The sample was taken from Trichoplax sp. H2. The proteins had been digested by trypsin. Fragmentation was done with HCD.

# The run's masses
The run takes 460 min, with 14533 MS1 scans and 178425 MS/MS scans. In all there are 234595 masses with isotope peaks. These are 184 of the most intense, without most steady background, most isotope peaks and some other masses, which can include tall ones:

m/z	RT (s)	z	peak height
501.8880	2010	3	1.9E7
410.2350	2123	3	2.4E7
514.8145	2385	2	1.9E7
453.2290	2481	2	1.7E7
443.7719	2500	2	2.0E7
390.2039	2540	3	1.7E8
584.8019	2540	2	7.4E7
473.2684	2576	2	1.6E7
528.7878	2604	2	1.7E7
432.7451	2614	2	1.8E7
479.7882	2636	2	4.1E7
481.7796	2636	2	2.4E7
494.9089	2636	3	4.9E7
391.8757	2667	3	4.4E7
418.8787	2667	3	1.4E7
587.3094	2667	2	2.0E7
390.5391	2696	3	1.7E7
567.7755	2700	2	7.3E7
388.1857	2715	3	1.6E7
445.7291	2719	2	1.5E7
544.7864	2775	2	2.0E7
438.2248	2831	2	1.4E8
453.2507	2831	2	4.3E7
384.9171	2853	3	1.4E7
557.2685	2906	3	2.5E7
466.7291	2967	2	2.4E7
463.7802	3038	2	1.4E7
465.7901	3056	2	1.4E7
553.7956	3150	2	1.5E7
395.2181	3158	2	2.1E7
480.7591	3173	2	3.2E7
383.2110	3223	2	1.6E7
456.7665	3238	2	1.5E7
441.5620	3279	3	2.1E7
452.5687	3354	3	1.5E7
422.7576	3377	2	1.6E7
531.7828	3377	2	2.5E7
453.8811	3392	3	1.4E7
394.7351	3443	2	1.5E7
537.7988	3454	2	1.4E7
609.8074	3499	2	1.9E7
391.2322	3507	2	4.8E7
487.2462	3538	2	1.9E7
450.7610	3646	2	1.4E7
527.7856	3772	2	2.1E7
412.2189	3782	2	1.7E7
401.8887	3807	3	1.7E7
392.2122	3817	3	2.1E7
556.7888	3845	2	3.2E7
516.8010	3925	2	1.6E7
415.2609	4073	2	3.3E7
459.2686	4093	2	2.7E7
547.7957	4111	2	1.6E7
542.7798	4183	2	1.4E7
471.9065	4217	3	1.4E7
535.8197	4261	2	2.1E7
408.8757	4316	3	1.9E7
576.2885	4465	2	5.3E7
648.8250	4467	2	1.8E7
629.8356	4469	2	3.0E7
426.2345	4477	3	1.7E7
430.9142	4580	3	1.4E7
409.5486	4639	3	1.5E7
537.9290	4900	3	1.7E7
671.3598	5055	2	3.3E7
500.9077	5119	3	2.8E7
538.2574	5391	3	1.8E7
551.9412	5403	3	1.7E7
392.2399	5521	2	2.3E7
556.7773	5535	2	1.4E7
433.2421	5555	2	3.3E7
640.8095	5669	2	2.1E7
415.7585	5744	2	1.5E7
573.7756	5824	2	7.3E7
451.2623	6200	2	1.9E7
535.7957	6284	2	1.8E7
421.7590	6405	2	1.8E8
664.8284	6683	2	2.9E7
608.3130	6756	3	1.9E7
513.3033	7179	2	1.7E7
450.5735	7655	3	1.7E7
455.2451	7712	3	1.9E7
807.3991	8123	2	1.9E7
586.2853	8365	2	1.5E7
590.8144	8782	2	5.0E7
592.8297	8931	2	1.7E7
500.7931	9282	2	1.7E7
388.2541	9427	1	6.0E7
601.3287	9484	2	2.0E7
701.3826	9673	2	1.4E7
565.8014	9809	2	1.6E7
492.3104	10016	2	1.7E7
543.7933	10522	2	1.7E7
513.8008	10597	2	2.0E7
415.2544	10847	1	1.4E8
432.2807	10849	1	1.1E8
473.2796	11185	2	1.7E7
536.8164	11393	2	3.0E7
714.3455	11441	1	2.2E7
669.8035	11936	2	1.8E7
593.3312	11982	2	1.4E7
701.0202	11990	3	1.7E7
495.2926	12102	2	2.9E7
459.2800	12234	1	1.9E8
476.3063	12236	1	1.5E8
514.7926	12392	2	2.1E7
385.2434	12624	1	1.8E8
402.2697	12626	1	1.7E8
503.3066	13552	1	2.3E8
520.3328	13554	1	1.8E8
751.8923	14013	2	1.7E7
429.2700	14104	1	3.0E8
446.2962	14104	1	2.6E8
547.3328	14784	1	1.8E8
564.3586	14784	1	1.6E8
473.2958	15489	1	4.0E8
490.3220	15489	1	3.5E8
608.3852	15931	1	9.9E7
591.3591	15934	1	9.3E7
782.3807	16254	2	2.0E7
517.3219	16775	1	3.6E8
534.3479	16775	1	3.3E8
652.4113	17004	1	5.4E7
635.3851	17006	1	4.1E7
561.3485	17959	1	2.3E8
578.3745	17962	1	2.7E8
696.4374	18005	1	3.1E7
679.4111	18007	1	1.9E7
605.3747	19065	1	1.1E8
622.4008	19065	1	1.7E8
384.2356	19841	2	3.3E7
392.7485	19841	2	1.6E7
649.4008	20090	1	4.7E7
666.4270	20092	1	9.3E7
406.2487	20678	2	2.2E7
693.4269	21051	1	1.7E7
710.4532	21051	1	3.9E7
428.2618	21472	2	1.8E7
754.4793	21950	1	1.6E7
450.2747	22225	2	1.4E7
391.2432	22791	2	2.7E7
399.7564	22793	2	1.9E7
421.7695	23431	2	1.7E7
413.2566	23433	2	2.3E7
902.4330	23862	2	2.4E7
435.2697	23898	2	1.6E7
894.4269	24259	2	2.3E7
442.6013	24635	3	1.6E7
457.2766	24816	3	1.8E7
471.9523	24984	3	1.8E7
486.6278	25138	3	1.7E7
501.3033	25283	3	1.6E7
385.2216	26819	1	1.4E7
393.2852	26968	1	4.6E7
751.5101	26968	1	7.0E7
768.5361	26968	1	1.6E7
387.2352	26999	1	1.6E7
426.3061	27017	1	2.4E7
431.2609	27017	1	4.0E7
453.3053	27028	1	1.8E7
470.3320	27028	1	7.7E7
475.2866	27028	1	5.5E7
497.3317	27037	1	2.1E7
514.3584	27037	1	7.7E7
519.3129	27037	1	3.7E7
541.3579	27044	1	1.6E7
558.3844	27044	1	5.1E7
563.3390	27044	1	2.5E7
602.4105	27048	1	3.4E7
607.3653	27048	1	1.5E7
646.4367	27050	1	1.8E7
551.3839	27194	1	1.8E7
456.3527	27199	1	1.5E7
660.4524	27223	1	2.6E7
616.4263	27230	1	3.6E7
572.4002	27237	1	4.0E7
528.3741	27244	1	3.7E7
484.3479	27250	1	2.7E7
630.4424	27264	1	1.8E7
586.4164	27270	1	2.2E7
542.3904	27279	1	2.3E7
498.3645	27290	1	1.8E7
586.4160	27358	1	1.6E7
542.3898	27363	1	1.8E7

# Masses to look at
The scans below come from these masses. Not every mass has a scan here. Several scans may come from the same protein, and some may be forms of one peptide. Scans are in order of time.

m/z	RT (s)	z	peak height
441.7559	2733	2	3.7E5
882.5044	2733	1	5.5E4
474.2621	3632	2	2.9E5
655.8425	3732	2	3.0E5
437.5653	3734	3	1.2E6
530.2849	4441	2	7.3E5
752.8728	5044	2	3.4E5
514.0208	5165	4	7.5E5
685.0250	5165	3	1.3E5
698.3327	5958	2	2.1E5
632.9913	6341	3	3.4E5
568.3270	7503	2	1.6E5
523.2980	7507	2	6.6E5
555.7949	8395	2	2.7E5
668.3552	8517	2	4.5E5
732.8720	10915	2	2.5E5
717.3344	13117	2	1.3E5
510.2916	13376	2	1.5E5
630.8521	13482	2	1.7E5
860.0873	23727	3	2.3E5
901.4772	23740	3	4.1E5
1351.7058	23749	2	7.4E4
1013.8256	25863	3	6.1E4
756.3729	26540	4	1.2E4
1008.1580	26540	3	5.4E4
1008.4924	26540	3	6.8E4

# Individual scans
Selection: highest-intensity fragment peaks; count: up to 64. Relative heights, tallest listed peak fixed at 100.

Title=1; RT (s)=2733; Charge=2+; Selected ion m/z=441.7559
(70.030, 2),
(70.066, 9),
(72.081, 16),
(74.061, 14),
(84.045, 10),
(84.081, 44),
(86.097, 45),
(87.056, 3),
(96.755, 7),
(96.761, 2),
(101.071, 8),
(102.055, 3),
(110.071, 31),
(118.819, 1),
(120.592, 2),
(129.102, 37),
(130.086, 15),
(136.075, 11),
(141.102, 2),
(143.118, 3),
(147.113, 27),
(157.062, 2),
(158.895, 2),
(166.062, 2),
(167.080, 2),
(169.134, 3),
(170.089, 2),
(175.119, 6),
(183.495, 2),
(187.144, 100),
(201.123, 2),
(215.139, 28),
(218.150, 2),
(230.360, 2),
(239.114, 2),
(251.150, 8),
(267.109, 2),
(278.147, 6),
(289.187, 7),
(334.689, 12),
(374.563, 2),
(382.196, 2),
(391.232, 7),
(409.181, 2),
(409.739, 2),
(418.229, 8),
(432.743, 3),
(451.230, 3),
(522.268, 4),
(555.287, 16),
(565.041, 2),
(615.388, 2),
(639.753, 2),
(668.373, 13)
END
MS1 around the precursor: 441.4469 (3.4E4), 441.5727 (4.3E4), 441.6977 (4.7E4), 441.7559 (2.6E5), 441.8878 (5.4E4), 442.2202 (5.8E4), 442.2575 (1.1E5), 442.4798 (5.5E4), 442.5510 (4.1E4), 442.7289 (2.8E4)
Best candidate: TLLHEAAK - firm
Protein: FERM domain-containing protein (TRIADDRAFT_19795, B3RHY4, Trichoplax adhaerens)
Peaks accounted for:
74.061  a1
84.045  imm(E-H2O)
84.081  imm(K-NH3)
86.097  imm(L/I)
102.055  imm(E)
110.071  imm(H)
129.102  y1-H2O
130.086  y1-NH3
147.113  y1
187.144  a2
201.123  y2-NH3
215.139  b2
218.150  y2
239.114  internal HE-CO
251.150  internal LH
267.109  internal HE
278.147  y5^2+
289.187  y3
334.689  y6^2+
391.232  y7^2+
409.181  internal HEAA
418.229  y4
451.230  internal LHEA
555.287  y5
668.373  y6

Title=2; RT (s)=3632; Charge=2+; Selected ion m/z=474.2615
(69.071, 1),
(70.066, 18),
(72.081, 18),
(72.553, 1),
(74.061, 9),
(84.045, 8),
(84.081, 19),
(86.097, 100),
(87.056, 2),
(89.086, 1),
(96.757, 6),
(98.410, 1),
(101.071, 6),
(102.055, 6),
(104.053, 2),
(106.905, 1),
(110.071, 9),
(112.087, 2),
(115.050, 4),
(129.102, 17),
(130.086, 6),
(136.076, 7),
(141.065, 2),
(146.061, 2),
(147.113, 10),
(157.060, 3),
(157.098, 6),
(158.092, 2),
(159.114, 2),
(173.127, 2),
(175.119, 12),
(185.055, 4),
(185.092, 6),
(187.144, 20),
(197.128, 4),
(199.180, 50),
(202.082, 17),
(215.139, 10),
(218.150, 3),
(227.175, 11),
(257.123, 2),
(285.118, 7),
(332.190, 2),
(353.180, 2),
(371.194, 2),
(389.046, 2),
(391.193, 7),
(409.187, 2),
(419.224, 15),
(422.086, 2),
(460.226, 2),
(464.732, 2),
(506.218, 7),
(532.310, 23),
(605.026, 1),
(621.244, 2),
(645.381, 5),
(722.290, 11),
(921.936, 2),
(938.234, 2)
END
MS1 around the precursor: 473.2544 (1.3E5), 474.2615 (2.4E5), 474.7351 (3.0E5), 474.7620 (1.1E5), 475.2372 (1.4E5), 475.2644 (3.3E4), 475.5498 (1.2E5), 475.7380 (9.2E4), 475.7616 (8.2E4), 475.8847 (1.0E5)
Best candidate: SNTLLSNAK - firm
Protein: FERM domain-containing protein (TRIADDRAFT_19795, B3RHY4, Trichoplax adhaerens)
Peaks accounted for:
74.061  imm(T)
84.081  imm(K-NH3)
86.097  imm(L/I)
87.056  imm(N)
129.102  y1-H2O
130.086  y1-NH3
147.113  y1
185.055  b2-NH3
202.082  b2
218.150  y2
285.118  b3-H2O
332.190  y3
419.224  y4
532.310  y5
Looks chimeric with: LITDDTDR (2+, m/z 474.73): y1 175.119, b2 227.175, y3 391.193, y4 506.218, y5 621.244, y6 722.290

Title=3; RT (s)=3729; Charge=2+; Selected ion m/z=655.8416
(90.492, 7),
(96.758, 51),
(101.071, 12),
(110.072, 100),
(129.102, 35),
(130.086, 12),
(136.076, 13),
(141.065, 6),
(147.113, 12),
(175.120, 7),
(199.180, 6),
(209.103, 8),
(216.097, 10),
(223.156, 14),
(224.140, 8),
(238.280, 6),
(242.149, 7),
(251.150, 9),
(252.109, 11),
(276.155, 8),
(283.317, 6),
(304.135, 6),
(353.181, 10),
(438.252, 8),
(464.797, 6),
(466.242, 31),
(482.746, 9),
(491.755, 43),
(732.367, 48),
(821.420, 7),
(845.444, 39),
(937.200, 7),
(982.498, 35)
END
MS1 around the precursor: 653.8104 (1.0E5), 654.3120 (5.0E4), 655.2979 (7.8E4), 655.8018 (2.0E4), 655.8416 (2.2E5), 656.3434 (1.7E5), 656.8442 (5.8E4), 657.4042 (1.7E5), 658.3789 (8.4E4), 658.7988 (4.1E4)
Best candidate: NTLHISQENVR - good
Protein: FERM domain-containing protein (TRIADDRAFT_19795, B3RHY4, Trichoplax adhaerens)
Peaks accounted for:
101.071  imm(Q)
110.072  imm(H)
175.120  y1
216.097  b2
223.156  internal LH-CO
251.150  internal LH
466.242  b4
482.746  y8-H2O^2+
491.755  y8^2+
732.367  y6
845.444  y7
982.498  y8

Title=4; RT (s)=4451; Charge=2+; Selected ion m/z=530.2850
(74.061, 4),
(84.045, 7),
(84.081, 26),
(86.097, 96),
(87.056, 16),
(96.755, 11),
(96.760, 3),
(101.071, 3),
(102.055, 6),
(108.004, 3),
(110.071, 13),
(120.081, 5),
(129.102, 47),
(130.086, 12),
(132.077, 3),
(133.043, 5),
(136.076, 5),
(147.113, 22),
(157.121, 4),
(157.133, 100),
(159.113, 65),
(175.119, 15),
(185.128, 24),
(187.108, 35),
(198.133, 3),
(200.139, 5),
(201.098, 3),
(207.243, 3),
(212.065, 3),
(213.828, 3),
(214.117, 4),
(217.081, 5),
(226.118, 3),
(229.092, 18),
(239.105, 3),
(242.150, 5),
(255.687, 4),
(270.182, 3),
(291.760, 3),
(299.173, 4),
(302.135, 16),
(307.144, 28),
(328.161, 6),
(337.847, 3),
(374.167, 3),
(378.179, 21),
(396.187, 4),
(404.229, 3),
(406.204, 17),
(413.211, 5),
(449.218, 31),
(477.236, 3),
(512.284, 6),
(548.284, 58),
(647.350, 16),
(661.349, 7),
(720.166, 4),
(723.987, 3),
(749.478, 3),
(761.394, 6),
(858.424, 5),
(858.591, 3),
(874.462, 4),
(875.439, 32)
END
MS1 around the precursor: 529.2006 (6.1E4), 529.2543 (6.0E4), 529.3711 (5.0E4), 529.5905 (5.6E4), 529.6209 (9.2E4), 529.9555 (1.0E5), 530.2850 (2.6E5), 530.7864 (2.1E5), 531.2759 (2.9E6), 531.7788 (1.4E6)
Best candidate: AINNVVAAC(cam)K - firm
Protein: FERM domain-containing protein (TRIADDRAFT_19795, B3RHY4, Trichoplax adhaerens)
Peaks accounted for:
84.081  imm(K-NH3)
86.097  imm(L/I)
87.056  imm(N)
129.102  y1-H2O
130.086  y1-NH3
133.043  imm(C(cam))
147.113  y1
157.133  a2
185.128  b2
201.098  internal NN-CO
214.117  internal NV
229.092  internal NN
242.150  internal VAA
270.182  internal VVA
299.173  b3
307.144  y2
328.161  internal NNV
378.179  y3
396.187  b4-NH3
413.211  b4
449.218  y4
512.284  b5
548.284  y5
647.350  y6
761.394  y7
875.439  y8

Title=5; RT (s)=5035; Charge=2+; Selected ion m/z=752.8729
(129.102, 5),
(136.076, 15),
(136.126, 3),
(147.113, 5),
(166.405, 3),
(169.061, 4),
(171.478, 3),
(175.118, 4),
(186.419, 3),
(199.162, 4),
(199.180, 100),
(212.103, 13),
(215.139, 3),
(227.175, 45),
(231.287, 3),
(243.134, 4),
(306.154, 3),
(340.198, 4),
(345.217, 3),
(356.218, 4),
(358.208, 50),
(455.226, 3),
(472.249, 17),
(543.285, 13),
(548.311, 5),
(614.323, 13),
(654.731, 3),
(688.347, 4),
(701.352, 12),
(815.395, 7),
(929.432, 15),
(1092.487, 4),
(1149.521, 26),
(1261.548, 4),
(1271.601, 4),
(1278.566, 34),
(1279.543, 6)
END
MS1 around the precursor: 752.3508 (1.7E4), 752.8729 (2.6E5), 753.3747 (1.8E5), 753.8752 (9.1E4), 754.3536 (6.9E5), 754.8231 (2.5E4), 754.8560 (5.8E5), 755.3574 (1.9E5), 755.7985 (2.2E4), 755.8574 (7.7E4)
Best candidate: LIEGYNNSAANPNK - firm
Protein: FERM domain-containing protein (TRIADDRAFT_19795, B3RHY4, Trichoplax adhaerens)
Peaks accounted for:
129.102  y1-H2O
136.076  imm(Y)
147.113  y1
199.180  a2
212.103  internal NP
215.139  internal IE-CO
227.175  b2
243.134  internal IE
340.198  y3-H2O
356.218  b3
358.208  y3
455.226  y4-NH3
472.249  y4
543.285  y5
614.323  y6
701.352  y7
815.395  y8
929.432  y9
1092.487  y10
1149.521  y11
1261.548  y12-NH3
1278.566  y12

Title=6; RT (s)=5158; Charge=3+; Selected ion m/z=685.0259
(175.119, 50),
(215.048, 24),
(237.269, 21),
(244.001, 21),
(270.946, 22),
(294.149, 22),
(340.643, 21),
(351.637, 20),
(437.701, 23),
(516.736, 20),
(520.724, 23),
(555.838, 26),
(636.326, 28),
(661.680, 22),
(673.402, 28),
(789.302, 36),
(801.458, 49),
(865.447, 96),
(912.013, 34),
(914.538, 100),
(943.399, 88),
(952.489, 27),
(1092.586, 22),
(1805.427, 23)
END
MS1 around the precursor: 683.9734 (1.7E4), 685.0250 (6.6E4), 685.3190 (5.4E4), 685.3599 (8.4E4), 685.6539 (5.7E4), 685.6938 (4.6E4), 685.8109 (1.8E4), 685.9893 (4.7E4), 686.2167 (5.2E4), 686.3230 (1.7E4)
Best candidate: AC(cam)TQRPNDPVLQQELKR - good
Protein: FERM domain-containing protein (TRIADDRAFT_19795, B3RHY4, Trichoplax adhaerens)
Peaks accounted for:
175.119  y1
520.724  b9^2+
555.838  y9^2+
673.402  y5
801.458  y6
914.538  y7
943.399  b8

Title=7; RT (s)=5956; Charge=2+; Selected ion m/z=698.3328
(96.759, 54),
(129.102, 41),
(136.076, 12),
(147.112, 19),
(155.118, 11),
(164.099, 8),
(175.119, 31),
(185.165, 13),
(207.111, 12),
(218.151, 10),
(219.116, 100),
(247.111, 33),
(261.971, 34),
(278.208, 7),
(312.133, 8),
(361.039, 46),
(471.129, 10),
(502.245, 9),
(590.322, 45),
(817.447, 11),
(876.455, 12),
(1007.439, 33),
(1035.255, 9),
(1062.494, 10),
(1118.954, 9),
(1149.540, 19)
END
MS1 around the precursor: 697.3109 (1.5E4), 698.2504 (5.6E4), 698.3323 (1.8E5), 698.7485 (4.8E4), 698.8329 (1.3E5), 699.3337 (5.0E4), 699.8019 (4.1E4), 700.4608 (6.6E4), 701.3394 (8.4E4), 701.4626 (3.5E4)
Best candidate: M(ox)VSDATGQMVAAAK - good
Protein: FERM domain-containing protein (TRIADDRAFT_19795, B3RHY4, Trichoplax adhaerens)
Peaks accounted for:
129.102  y1-H2O
147.112  y1
218.151  y2
219.116  a2
247.111  b2
590.322  y6
876.455  y9
1149.540  y12

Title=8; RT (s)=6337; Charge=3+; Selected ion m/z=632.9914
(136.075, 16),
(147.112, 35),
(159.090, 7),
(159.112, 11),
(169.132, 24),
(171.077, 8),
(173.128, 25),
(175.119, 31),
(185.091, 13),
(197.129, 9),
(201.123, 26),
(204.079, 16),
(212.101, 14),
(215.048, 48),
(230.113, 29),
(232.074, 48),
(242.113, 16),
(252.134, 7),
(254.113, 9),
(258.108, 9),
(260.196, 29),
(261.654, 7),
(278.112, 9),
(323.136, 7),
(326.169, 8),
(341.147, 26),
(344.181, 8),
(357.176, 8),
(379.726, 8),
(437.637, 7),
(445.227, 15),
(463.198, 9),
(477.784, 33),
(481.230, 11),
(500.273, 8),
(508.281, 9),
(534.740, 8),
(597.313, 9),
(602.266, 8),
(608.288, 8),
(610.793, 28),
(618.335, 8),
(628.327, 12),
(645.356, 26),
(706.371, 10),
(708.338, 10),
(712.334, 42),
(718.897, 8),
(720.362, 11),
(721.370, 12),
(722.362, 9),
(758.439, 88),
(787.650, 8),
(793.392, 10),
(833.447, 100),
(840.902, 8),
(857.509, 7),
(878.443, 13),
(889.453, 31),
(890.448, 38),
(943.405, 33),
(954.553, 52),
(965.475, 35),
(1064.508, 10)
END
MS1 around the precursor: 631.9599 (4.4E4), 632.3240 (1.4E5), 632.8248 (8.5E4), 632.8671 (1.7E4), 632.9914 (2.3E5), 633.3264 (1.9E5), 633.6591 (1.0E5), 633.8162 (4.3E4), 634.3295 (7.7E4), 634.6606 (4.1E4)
Against scan 6, the neutral mass is about 156.10 Da lighter. Recurring here: scan 6's b8. Moved by the same mass, divided by the ion's charge: that scan's y6 to 645.356 (y5 here), y7 to 758.439 (y6 here), y9^2+ to 477.784 (y8^2+ here).
Best candidate: AC(cam)TQRPNDPVLQQELK - firm
Protein: FERM domain-containing protein (TRIADDRAFT_19795, B3RHY4, Trichoplax adhaerens)
Peaks accounted for:
147.112  y1
169.132  internal PV-CO
197.129  internal PV
204.079  a2
212.101  internal PN
230.113  internal TQ
232.074  b2
258.108  internal QE
260.196  y2
379.726  y6^2+
463.198  b8-H2O^2+
477.784  y8^2+
500.273  y4-NH3
628.327  y5-NH3
645.356  y5
718.897  y12^2+
758.439  y6
833.447  y14^2+
857.509  y7
943.405  b8
954.553  y8

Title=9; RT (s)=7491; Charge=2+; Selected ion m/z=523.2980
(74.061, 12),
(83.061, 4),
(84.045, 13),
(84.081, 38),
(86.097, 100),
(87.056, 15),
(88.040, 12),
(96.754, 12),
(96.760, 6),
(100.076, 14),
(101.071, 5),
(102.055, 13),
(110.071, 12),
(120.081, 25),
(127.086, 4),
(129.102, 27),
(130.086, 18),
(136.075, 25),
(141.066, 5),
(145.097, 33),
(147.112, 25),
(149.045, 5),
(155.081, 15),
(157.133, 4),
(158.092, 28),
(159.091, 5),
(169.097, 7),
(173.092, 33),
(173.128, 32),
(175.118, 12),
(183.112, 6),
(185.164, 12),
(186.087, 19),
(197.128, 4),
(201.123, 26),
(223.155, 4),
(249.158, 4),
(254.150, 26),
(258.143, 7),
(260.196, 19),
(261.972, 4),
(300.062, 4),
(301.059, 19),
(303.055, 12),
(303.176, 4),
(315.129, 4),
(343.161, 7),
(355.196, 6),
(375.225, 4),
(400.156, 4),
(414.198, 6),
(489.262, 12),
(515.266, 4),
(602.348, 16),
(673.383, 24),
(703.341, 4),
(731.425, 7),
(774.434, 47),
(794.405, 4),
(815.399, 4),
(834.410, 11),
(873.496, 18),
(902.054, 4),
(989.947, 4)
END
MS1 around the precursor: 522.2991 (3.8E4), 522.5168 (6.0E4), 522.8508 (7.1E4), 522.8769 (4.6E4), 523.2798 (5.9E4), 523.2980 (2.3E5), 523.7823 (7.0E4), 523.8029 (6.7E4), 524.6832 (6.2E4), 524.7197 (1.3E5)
Best candidate: ATVTALNDLK - firm
Protein: FERM domain-containing protein (TRIADDRAFT_19795, B3RHY4, Trichoplax adhaerens)
Peaks accounted for:
74.061  imm(T)
84.081  imm(K-NH3)
86.097  imm(L/I)
87.056  imm(N)
88.040  imm(D)
129.102  y1-H2O
130.086  y1-NH3
145.097  a2
147.112  y1
155.081  b2-H2O
173.092  b2
173.128  internal TV-CO
183.112  internal TV-H2O
201.123  internal TV
254.150  b3-H2O
260.196  y2
343.161  internal LND
355.196  b4-H2O
375.225  y3
414.198  internal ALND
489.262  y4
602.348  y5
673.383  y6
774.434  y7
873.496  y8

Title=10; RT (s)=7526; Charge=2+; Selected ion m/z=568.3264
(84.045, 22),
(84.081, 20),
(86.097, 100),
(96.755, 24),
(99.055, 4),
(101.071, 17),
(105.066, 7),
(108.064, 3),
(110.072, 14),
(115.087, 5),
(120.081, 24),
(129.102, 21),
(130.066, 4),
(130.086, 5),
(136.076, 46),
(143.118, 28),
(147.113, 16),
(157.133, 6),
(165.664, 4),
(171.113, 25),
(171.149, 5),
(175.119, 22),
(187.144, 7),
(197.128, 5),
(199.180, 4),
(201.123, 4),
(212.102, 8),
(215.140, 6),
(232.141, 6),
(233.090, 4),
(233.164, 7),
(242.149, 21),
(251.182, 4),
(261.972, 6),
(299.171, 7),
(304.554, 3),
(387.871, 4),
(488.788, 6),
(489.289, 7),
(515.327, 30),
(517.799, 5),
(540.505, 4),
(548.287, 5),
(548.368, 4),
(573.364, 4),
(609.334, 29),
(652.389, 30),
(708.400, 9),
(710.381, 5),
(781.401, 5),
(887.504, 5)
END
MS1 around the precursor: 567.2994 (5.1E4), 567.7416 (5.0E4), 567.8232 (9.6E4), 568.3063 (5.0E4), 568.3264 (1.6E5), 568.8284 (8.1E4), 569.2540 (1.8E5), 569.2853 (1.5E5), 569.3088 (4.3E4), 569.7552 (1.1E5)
Best candidate: AVALATTTLM(ox)K - good
Protein: FERM domain-containing protein (TRIADDRAFT_19795, B3RHY4, Trichoplax adhaerens)
Peaks accounted for:
84.081  imm(K-NH3)
86.097  imm(L/I)
129.102  y1-H2O
130.086  y1-NH3
143.118  a2
147.113  y1
171.113  b2
242.149  b3
609.334  y5
710.381  y6
781.401  y7

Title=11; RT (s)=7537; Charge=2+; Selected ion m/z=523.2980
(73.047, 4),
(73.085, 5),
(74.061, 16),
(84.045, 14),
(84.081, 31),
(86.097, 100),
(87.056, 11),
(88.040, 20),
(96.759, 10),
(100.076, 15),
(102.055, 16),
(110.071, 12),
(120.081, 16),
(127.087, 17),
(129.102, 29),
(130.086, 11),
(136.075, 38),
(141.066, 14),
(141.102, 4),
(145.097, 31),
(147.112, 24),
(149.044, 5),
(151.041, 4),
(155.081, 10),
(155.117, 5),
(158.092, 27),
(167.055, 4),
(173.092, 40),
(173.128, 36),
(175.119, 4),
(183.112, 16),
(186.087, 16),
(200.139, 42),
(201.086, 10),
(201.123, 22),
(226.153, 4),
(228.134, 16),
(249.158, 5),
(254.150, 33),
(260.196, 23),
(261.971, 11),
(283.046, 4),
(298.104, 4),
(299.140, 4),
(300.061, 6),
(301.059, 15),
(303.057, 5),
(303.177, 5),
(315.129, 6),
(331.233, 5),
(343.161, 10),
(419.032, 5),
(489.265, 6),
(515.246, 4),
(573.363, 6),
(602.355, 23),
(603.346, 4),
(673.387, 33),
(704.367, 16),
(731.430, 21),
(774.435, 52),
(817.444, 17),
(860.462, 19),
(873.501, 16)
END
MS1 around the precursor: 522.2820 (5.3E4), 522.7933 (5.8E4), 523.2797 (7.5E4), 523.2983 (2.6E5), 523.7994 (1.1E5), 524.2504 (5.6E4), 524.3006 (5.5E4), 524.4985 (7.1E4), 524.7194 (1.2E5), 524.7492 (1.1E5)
Same precursor as scan 9. Shared peaks include scan 9's b2, y1, y2, y4, y5, y6, y7 and y8.
Best candidate: ATVTALNDLK - firm
Protein: FERM domain-containing protein (TRIADDRAFT_19795, B3RHY4, Trichoplax adhaerens)
Peaks accounted for:
74.061  imm(T)
84.081  imm(K-NH3)
86.097  imm(L/I)
87.056  imm(N)
88.040  imm(D)
129.102  y1-H2O
130.086  y1-NH3
145.097  a2
147.112  y1
155.081  b2-H2O
173.092  b2
254.150  b3-H2O
260.196  y2
343.161  internal LND
489.265  y4
602.355  y5
673.387  y6
774.435  y7
873.501  y8

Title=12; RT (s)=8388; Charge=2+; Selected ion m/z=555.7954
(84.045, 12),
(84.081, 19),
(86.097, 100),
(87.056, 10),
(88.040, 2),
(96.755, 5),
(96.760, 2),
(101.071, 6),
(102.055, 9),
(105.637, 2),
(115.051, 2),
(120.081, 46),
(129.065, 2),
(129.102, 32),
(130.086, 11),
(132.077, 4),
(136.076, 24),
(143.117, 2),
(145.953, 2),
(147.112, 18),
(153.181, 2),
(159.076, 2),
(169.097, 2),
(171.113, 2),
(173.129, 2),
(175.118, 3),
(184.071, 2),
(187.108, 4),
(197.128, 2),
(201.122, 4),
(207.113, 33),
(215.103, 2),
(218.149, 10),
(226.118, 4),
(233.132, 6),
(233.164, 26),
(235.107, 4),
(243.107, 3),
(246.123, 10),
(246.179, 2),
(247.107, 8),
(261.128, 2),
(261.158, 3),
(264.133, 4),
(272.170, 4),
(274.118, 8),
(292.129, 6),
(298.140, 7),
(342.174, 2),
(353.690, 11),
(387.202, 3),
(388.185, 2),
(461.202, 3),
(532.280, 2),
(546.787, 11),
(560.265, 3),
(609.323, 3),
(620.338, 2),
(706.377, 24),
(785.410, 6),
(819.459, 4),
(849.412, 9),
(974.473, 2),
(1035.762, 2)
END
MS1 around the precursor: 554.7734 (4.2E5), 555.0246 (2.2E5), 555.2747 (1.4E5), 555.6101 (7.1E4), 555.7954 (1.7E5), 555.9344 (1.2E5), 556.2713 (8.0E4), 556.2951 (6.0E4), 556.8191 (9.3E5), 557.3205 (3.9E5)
Best candidate: QYLPAEYVK - firm
Protein: FERM domain-containing protein (TRIADDRAFT_19795, B3RHY4, Trichoplax adhaerens)
Peaks accounted for:
84.045  imm(E-H2O)
84.081  imm(K-NH3)
86.097  imm(L/I)
101.071  a1
102.055  imm(E)
129.102  y1-H2O
130.086  y1-NH3
136.076  imm(Y)
147.112  y1
169.097  internal PA
246.179  y2
264.133  a2
274.118  b2-H2O
292.129  b2
298.140  internal PAE
353.690  y6^2+
387.202  b3-H2O
388.185  b3-NH3
461.202  internal PAEY
546.787  p-H2O^2+
609.323  y5
706.377  y6
819.459  y7

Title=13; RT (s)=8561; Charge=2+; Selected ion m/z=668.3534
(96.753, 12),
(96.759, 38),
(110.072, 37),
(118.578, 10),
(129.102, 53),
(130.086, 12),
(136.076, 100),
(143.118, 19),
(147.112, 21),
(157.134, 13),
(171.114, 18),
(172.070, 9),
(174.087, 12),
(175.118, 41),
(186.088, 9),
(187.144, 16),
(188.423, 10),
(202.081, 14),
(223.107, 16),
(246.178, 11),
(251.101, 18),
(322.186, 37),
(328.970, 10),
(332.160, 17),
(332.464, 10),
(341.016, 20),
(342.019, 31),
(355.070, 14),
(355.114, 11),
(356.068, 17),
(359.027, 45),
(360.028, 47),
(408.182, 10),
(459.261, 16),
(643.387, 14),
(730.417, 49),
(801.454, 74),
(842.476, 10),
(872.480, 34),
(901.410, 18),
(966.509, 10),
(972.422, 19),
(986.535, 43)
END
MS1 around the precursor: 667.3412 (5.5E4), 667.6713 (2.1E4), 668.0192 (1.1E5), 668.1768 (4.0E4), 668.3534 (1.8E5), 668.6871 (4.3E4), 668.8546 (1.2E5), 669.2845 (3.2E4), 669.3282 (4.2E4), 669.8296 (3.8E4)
Best candidate: YSVNAASGNALIR - firm
Protein: FERM domain-containing protein (TRIADDRAFT_19795, B3RHY4, Trichoplax adhaerens)
Peaks accounted for:
136.076  imm(Y)
175.118  y1
223.107  a2
251.101  b2
332.160  b3-H2O
643.387  y6
730.417  y7
801.454  y8
986.535  y10

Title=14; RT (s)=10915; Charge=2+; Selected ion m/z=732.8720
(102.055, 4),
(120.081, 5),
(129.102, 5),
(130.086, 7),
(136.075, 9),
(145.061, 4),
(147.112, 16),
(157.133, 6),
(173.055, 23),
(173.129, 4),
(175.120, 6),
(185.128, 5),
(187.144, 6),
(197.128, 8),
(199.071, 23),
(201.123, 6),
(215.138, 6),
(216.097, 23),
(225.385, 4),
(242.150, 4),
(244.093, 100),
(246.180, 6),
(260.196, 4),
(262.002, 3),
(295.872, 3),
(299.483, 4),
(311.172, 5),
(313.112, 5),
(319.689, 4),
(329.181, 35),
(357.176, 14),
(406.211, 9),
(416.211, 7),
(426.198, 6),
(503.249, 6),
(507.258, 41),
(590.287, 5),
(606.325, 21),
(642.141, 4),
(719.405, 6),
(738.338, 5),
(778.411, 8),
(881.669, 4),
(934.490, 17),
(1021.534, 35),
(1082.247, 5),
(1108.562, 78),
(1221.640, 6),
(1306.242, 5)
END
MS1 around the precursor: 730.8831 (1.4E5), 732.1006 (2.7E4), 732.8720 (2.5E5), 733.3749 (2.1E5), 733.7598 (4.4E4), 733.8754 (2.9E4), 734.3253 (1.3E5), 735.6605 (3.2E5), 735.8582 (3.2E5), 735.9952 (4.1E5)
Best candidate: N(deam)GAISSSQLVTC(cam)VK - firm
Protein: FERM domain-containing protein (TRIADDRAFT_19795, B3RHY4, Trichoplax adhaerens)
Peaks accounted for:
129.102  y1-H2O
130.086  y1-NH3
145.061  a2
147.112  y1
157.133  internal AI-CO
173.055  b2
173.129  internal IS-CO
185.128  internal AI
201.123  internal IS
216.097  a3
242.150  internal QL
244.093  b3
246.180  y2
329.181  a4
357.176  b4
406.211  y3
416.211  internal SSQL
426.198  b5-H2O
507.258  y4
606.325  y5
719.405  y6
934.490  y8
1021.534  y9
1108.562  y10
1221.640  y11

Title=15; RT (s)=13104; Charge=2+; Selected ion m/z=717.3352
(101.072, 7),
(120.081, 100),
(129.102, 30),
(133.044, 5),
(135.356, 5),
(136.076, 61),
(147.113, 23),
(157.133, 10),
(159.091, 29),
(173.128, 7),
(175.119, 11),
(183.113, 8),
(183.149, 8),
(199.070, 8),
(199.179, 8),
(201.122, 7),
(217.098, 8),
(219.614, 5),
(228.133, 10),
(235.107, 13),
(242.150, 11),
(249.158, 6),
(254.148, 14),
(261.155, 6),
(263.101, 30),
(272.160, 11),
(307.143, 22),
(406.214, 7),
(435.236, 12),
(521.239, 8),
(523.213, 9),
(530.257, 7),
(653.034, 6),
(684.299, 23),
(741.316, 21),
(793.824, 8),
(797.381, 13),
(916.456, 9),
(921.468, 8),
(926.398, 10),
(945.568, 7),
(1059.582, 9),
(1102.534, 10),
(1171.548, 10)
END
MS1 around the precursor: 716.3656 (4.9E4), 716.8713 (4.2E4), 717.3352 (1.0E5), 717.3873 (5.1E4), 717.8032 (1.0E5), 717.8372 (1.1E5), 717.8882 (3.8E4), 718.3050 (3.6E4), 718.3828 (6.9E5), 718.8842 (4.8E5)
Best candidate: FDSSSIIYDVC(cam)K - firm
Protein: FERM domain-containing protein (TRIADDRAFT_19795, B3RHY4, Trichoplax adhaerens)
Peaks accounted for:
120.081  imm(F)
129.102  y1-H2O
133.044  imm(C(cam))
136.076  imm(Y)
147.113  y1
173.128  internal SI-CO
183.113  internal SI-H2O
201.122  internal SI
235.107  a2
263.101  b2
307.143  y2
406.214  y3
521.239  y4
684.299  y5
797.381  y6
1171.548  y10

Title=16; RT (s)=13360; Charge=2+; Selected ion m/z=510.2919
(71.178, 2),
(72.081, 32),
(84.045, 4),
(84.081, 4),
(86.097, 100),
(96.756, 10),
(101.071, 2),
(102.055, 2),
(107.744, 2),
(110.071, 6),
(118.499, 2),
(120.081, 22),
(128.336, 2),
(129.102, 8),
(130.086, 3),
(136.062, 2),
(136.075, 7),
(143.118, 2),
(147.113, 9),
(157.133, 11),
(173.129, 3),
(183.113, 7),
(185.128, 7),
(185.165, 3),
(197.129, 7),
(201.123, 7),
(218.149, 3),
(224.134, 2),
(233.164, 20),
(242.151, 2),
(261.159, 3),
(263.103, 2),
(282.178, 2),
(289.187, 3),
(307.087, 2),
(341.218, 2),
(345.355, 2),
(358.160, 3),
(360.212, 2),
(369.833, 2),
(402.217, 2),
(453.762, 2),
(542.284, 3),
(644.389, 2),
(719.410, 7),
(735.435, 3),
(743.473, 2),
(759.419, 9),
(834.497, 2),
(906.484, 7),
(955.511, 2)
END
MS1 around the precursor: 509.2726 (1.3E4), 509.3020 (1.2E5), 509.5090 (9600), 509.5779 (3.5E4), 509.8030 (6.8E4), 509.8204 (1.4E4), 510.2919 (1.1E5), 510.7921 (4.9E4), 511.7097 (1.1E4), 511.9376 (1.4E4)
Best candidate: IFDLEIAAK - firm
Protein: FERM domain-containing protein (TRIADDRAFT_19795, B3RHY4, Trichoplax adhaerens)
Peaks accounted for:
84.045  imm(E-H2O)
84.081  imm(K-NH3)
86.097  imm(L/I)
102.055  imm(E)
120.081  imm(F)
129.102  y1-H2O
130.086  y1-NH3
147.113  y1
157.133  internal IA-CO
185.128  internal IA
201.123  y2-NH3
218.149  y2
233.164  a2
261.159  b2
263.103  internal FD
289.187  y3
358.160  internal DLE
644.389  y6
759.419  y7
906.484  y8

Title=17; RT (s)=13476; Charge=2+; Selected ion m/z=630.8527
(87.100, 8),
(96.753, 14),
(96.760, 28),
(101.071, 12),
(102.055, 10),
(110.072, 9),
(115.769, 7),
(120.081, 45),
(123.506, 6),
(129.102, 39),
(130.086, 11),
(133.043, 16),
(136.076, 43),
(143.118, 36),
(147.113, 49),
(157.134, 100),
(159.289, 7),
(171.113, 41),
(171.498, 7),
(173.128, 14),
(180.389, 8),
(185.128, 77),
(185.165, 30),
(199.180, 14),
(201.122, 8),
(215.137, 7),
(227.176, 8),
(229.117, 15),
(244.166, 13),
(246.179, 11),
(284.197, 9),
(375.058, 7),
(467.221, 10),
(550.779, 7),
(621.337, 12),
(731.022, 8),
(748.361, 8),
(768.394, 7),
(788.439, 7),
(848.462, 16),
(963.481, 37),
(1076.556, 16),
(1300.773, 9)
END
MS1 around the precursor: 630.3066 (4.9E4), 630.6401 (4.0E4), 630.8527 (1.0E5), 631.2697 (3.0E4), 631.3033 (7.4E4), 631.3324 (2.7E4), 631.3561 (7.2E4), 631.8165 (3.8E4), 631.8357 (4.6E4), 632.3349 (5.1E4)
Best candidate: IAIDNLNNFVK - firm
Protein: FERM domain-containing protein (TRIADDRAFT_19795, B3RHY4, Trichoplax adhaerens)
Peaks accounted for:
120.081  imm(F)
129.102  y1-H2O
130.086  y1-NH3
147.113  y1
157.134  a2
185.128  b2
201.122  internal ID-CO
229.117  internal ID
246.179  y2
621.337  y5
848.462  y7
963.481  y8
1076.556  y9

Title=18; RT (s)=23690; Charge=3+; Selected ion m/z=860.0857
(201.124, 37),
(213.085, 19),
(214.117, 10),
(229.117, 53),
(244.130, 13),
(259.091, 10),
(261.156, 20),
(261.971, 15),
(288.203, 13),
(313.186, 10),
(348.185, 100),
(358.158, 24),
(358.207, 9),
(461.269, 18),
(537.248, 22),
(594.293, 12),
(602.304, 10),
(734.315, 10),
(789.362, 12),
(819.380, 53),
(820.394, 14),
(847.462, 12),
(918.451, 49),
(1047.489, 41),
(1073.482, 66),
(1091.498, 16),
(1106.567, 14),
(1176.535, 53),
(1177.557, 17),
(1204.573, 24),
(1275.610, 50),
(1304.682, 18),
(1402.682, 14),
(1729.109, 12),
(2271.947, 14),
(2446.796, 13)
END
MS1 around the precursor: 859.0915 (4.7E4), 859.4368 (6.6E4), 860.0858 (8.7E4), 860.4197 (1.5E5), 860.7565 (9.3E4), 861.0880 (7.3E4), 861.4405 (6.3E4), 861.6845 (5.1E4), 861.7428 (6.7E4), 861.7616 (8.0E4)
Best candidate: LGIQNSDEFSLVVEEVNDEISNK - good
Protein: FERM domain-containing protein (TRIADDRAFT_19795, B3RHY4, Trichoplax adhaerens)
Peaks accounted for:
201.124  internal SL
214.117  internal VN
229.117  internal VE
244.130  y2-NH3
259.091  internal EE
261.156  y2
348.185  y3
358.158  internal VEE
461.269  y4
819.380  y7
918.451  y8
1047.489  y9
1073.482  b10-H2O
1091.498  b10
1176.535  y10
1204.573  b11
1275.610  y11

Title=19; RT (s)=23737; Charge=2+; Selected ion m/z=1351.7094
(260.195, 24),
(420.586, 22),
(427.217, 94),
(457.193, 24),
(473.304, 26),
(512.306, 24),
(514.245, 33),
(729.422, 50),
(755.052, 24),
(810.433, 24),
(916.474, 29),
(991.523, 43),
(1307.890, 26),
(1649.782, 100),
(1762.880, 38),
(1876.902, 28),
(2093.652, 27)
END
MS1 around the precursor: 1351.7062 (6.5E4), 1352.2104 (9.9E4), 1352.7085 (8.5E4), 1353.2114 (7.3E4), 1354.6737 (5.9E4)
Best candidate: ILSPTLDSLLC(cam)QEQLFDAGQNVIK - good
Protein: FERM domain-containing protein (TRIADDRAFT_19795, B3RHY4, Trichoplax adhaerens)
Peaks accounted for:
260.195  y2
427.217  internal PTLD
473.304  y4
512.306  b5
514.245  internal PTLDS
729.422  y7
991.523  y9
1649.782  y14
1762.880  y15

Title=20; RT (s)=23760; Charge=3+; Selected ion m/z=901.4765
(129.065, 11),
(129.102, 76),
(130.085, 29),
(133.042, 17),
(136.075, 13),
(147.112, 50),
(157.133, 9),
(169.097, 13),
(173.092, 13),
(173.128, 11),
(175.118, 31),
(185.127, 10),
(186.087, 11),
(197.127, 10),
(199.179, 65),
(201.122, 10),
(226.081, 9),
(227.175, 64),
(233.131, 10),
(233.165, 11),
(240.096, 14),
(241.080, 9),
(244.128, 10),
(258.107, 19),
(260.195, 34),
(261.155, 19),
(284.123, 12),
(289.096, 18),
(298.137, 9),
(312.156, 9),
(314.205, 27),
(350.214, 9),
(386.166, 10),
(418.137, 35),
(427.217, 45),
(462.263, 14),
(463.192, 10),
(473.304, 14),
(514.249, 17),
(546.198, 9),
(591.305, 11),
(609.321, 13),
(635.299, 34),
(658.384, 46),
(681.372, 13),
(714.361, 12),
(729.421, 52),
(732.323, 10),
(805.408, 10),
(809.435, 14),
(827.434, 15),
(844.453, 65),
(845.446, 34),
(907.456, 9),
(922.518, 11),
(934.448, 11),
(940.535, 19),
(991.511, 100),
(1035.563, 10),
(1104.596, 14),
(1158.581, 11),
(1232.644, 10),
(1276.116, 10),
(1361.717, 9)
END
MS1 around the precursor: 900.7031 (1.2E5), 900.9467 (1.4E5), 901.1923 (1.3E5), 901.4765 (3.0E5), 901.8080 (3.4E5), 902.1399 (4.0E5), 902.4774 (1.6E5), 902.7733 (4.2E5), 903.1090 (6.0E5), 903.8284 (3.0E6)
Same neutral mass as scan 19, in a different charge state and at about the same time. Shared peaks include that scan's y2, y4, y7 and y9.
Best candidate: ILSPTLDSLLC(cam)QEQLFDAGQNVIK - firm
Protein: FERM domain-containing protein (TRIADDRAFT_19795, B3RHY4, Trichoplax adhaerens)
Peaks accounted for:
129.065  internal AG
129.102  y1-H2O
130.085  y1-NH3
133.042  imm(C(cam))
147.112  y1
173.128  internal LS-CO
186.087  internal GQ
199.179  a2
201.122  internal LS
227.175  b2
240.096  internal QE-H2O
258.107  internal QE
260.195  y2
289.096  internal C(cam)Q
314.205  b3
386.166  internal QEQ
418.137  internal C(cam)QE
427.217  internal PTLD
473.304  y4
514.249  internal PTLDS
546.198  internal C(cam)QEQ
658.384  y6
729.421  y7
809.435  b8-H2O
827.434  b8
844.453  y8
922.518  b9-H2O
940.535  b9
991.511  y9
1104.596  y10
1232.644  y11
1361.717  y12

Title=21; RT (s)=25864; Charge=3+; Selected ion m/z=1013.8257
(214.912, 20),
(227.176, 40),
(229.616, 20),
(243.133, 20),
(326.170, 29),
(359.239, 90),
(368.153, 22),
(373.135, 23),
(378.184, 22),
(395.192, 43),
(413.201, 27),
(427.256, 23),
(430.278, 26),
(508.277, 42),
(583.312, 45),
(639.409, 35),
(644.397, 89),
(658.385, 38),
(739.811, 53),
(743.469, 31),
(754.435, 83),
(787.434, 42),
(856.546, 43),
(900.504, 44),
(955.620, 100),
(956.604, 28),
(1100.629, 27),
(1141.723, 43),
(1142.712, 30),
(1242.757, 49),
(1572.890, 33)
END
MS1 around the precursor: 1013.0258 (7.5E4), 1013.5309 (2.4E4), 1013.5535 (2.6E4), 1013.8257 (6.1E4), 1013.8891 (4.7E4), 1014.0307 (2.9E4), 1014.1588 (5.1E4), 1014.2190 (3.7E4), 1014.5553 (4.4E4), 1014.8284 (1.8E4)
Best candidate: ASEVC(cam)GSVEM(ox)DTTLEVVDSLIEDLAAIR picked at isotope +1 - tentative
Protein: FERM domain-containing protein (TRIADDRAFT_19795, B3RHY4, Trichoplax adhaerens), if the peptide is right
Peaks accounted for:
359.239  y3
430.278  y4
658.385  y6
787.434  y7
900.504  y8
1100.629  y10

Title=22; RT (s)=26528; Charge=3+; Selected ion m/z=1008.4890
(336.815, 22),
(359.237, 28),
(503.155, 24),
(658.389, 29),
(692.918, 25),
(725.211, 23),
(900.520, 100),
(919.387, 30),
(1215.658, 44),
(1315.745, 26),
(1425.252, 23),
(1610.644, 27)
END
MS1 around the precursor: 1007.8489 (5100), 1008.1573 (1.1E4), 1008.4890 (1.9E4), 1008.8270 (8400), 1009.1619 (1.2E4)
Best candidate: ASEVC(cam)GSVEMDTTLEVVDSLIEDLAAIR picked at isotope +1 - tentative
Protein: FERM domain-containing protein (TRIADDRAFT_19795, B3RHY4, Trichoplax adhaerens), if the peptide is right
Peaks accounted for:
359.237  y3
658.389  y6
900.520  y8
919.387  b9
1215.658  y11

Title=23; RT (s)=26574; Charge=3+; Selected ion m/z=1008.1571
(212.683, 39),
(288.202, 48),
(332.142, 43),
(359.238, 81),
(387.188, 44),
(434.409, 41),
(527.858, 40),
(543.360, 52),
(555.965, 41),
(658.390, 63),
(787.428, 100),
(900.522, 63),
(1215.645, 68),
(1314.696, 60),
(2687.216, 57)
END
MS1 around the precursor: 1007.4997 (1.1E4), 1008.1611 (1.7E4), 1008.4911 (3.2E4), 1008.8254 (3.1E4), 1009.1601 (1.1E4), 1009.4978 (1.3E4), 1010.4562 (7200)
Best candidate: ASEVC(cam)GSVEMDTTLEVVDSLIEDLAAIR - good
Protein: FERM domain-containing protein (TRIADDRAFT_19795, B3RHY4, Trichoplax adhaerens)
Peaks accounted for:
288.202  y2
359.238  y3
387.188  b4
543.360  y5
658.390  y6
787.428  y7
900.522  y8
1215.645  y11

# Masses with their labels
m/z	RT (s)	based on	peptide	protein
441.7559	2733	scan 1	TLLHEAAK	FERM domain-containing protein (B3RHY4)
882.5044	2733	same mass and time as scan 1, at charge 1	TLLHEAAK	FERM domain-containing protein (B3RHY4)
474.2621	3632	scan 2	SNTLLSNAK	FERM domain-containing protein (B3RHY4)
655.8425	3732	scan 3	NTLHISQENVR	FERM domain-containing protein (B3RHY4)
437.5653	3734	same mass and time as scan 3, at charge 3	NTLHISQENVR	FERM domain-containing protein (B3RHY4)
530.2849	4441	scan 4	AINNVVAAC(cam)K	FERM domain-containing protein (B3RHY4)
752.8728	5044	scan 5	LIEGYNNSAANPNK	FERM domain-containing protein (B3RHY4)
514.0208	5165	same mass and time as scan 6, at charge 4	AC(cam)TQRPNDPVLQQELKR	FERM domain-containing protein (B3RHY4)
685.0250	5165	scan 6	AC(cam)TQRPNDPVLQQELKR	FERM domain-containing protein (B3RHY4)
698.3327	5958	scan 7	M(ox)VSDATGQMVAAAK	FERM domain-containing protein (B3RHY4)
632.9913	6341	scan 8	AC(cam)TQRPNDPVLQQELK	FERM domain-containing protein (B3RHY4)
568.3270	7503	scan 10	AVALATTTLM(ox)K	FERM domain-containing protein (B3RHY4)
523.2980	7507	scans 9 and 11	ATVTALNDLK	FERM domain-containing protein (B3RHY4)
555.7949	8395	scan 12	QYLPAEYVK	FERM domain-containing protein (B3RHY4)
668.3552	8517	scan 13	YSVNAASGNALIR	FERM domain-containing protein (B3RHY4)
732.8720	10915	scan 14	N(deam)GAISSSQLVTC(cam)VK	FERM domain-containing protein (B3RHY4)
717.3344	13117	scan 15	FDSSSIIYDVC(cam)K	FERM domain-containing protein (B3RHY4)
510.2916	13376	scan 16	IFDLEIAAK	FERM domain-containing protein (B3RHY4)
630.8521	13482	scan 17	IAIDNLNNFVK	FERM domain-containing protein (B3RHY4)
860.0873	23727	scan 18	LGIQNSDEFSLVVEEVNDEISNK	FERM domain-containing protein (B3RHY4)
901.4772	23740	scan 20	ILSPTLDSLLC(cam)QEQLFDAGQNVIK	FERM domain-containing protein (B3RHY4)
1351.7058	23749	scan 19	ILSPTLDSLLC(cam)QEQLFDAGQNVIK	FERM domain-containing protein (B3RHY4)
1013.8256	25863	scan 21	ASEVC(cam)GSVEM(ox)DTTLEVVDSLIEDLAAIR picked at isotope +1 (uncertain)	FERM domain-containing protein (B3RHY4), if the peptide is right
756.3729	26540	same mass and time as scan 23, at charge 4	ASEVC(cam)GSVEMDTTLEVVDSLIEDLAAIR	FERM domain-containing protein (B3RHY4)
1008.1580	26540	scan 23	ASEVC(cam)GSVEMDTTLEVVDSLIEDLAAIR	FERM domain-containing protein (B3RHY4)
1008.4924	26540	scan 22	ASEVC(cam)GSVEMDTTLEVVDSLIEDLAAIR picked at isotope +1 (uncertain)	FERM domain-containing protein (B3RHY4), if the peptide is right

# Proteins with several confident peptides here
- Scans 1, 2, 3, 4, 5, 6, 7, 8, 9, 10, 11, 12, 13, 14, 15, 16, 17, 18, 19, 20 and 23: 19 peptides of FERM domain-containing protein (TRIADDRAFT_19795, B3RHY4, Trichoplax adhaerens). These scans cover residues 1-12, 101-123, 244-252, 513-523, 651-661, 685-732, 753-763, 840-870, 877-889, 892-900, 943-956, 1003-1012, 1018-1045, 1139-1147 and 1160-1167 of its 2468 residues. Scans 21 and 22 may belong here too.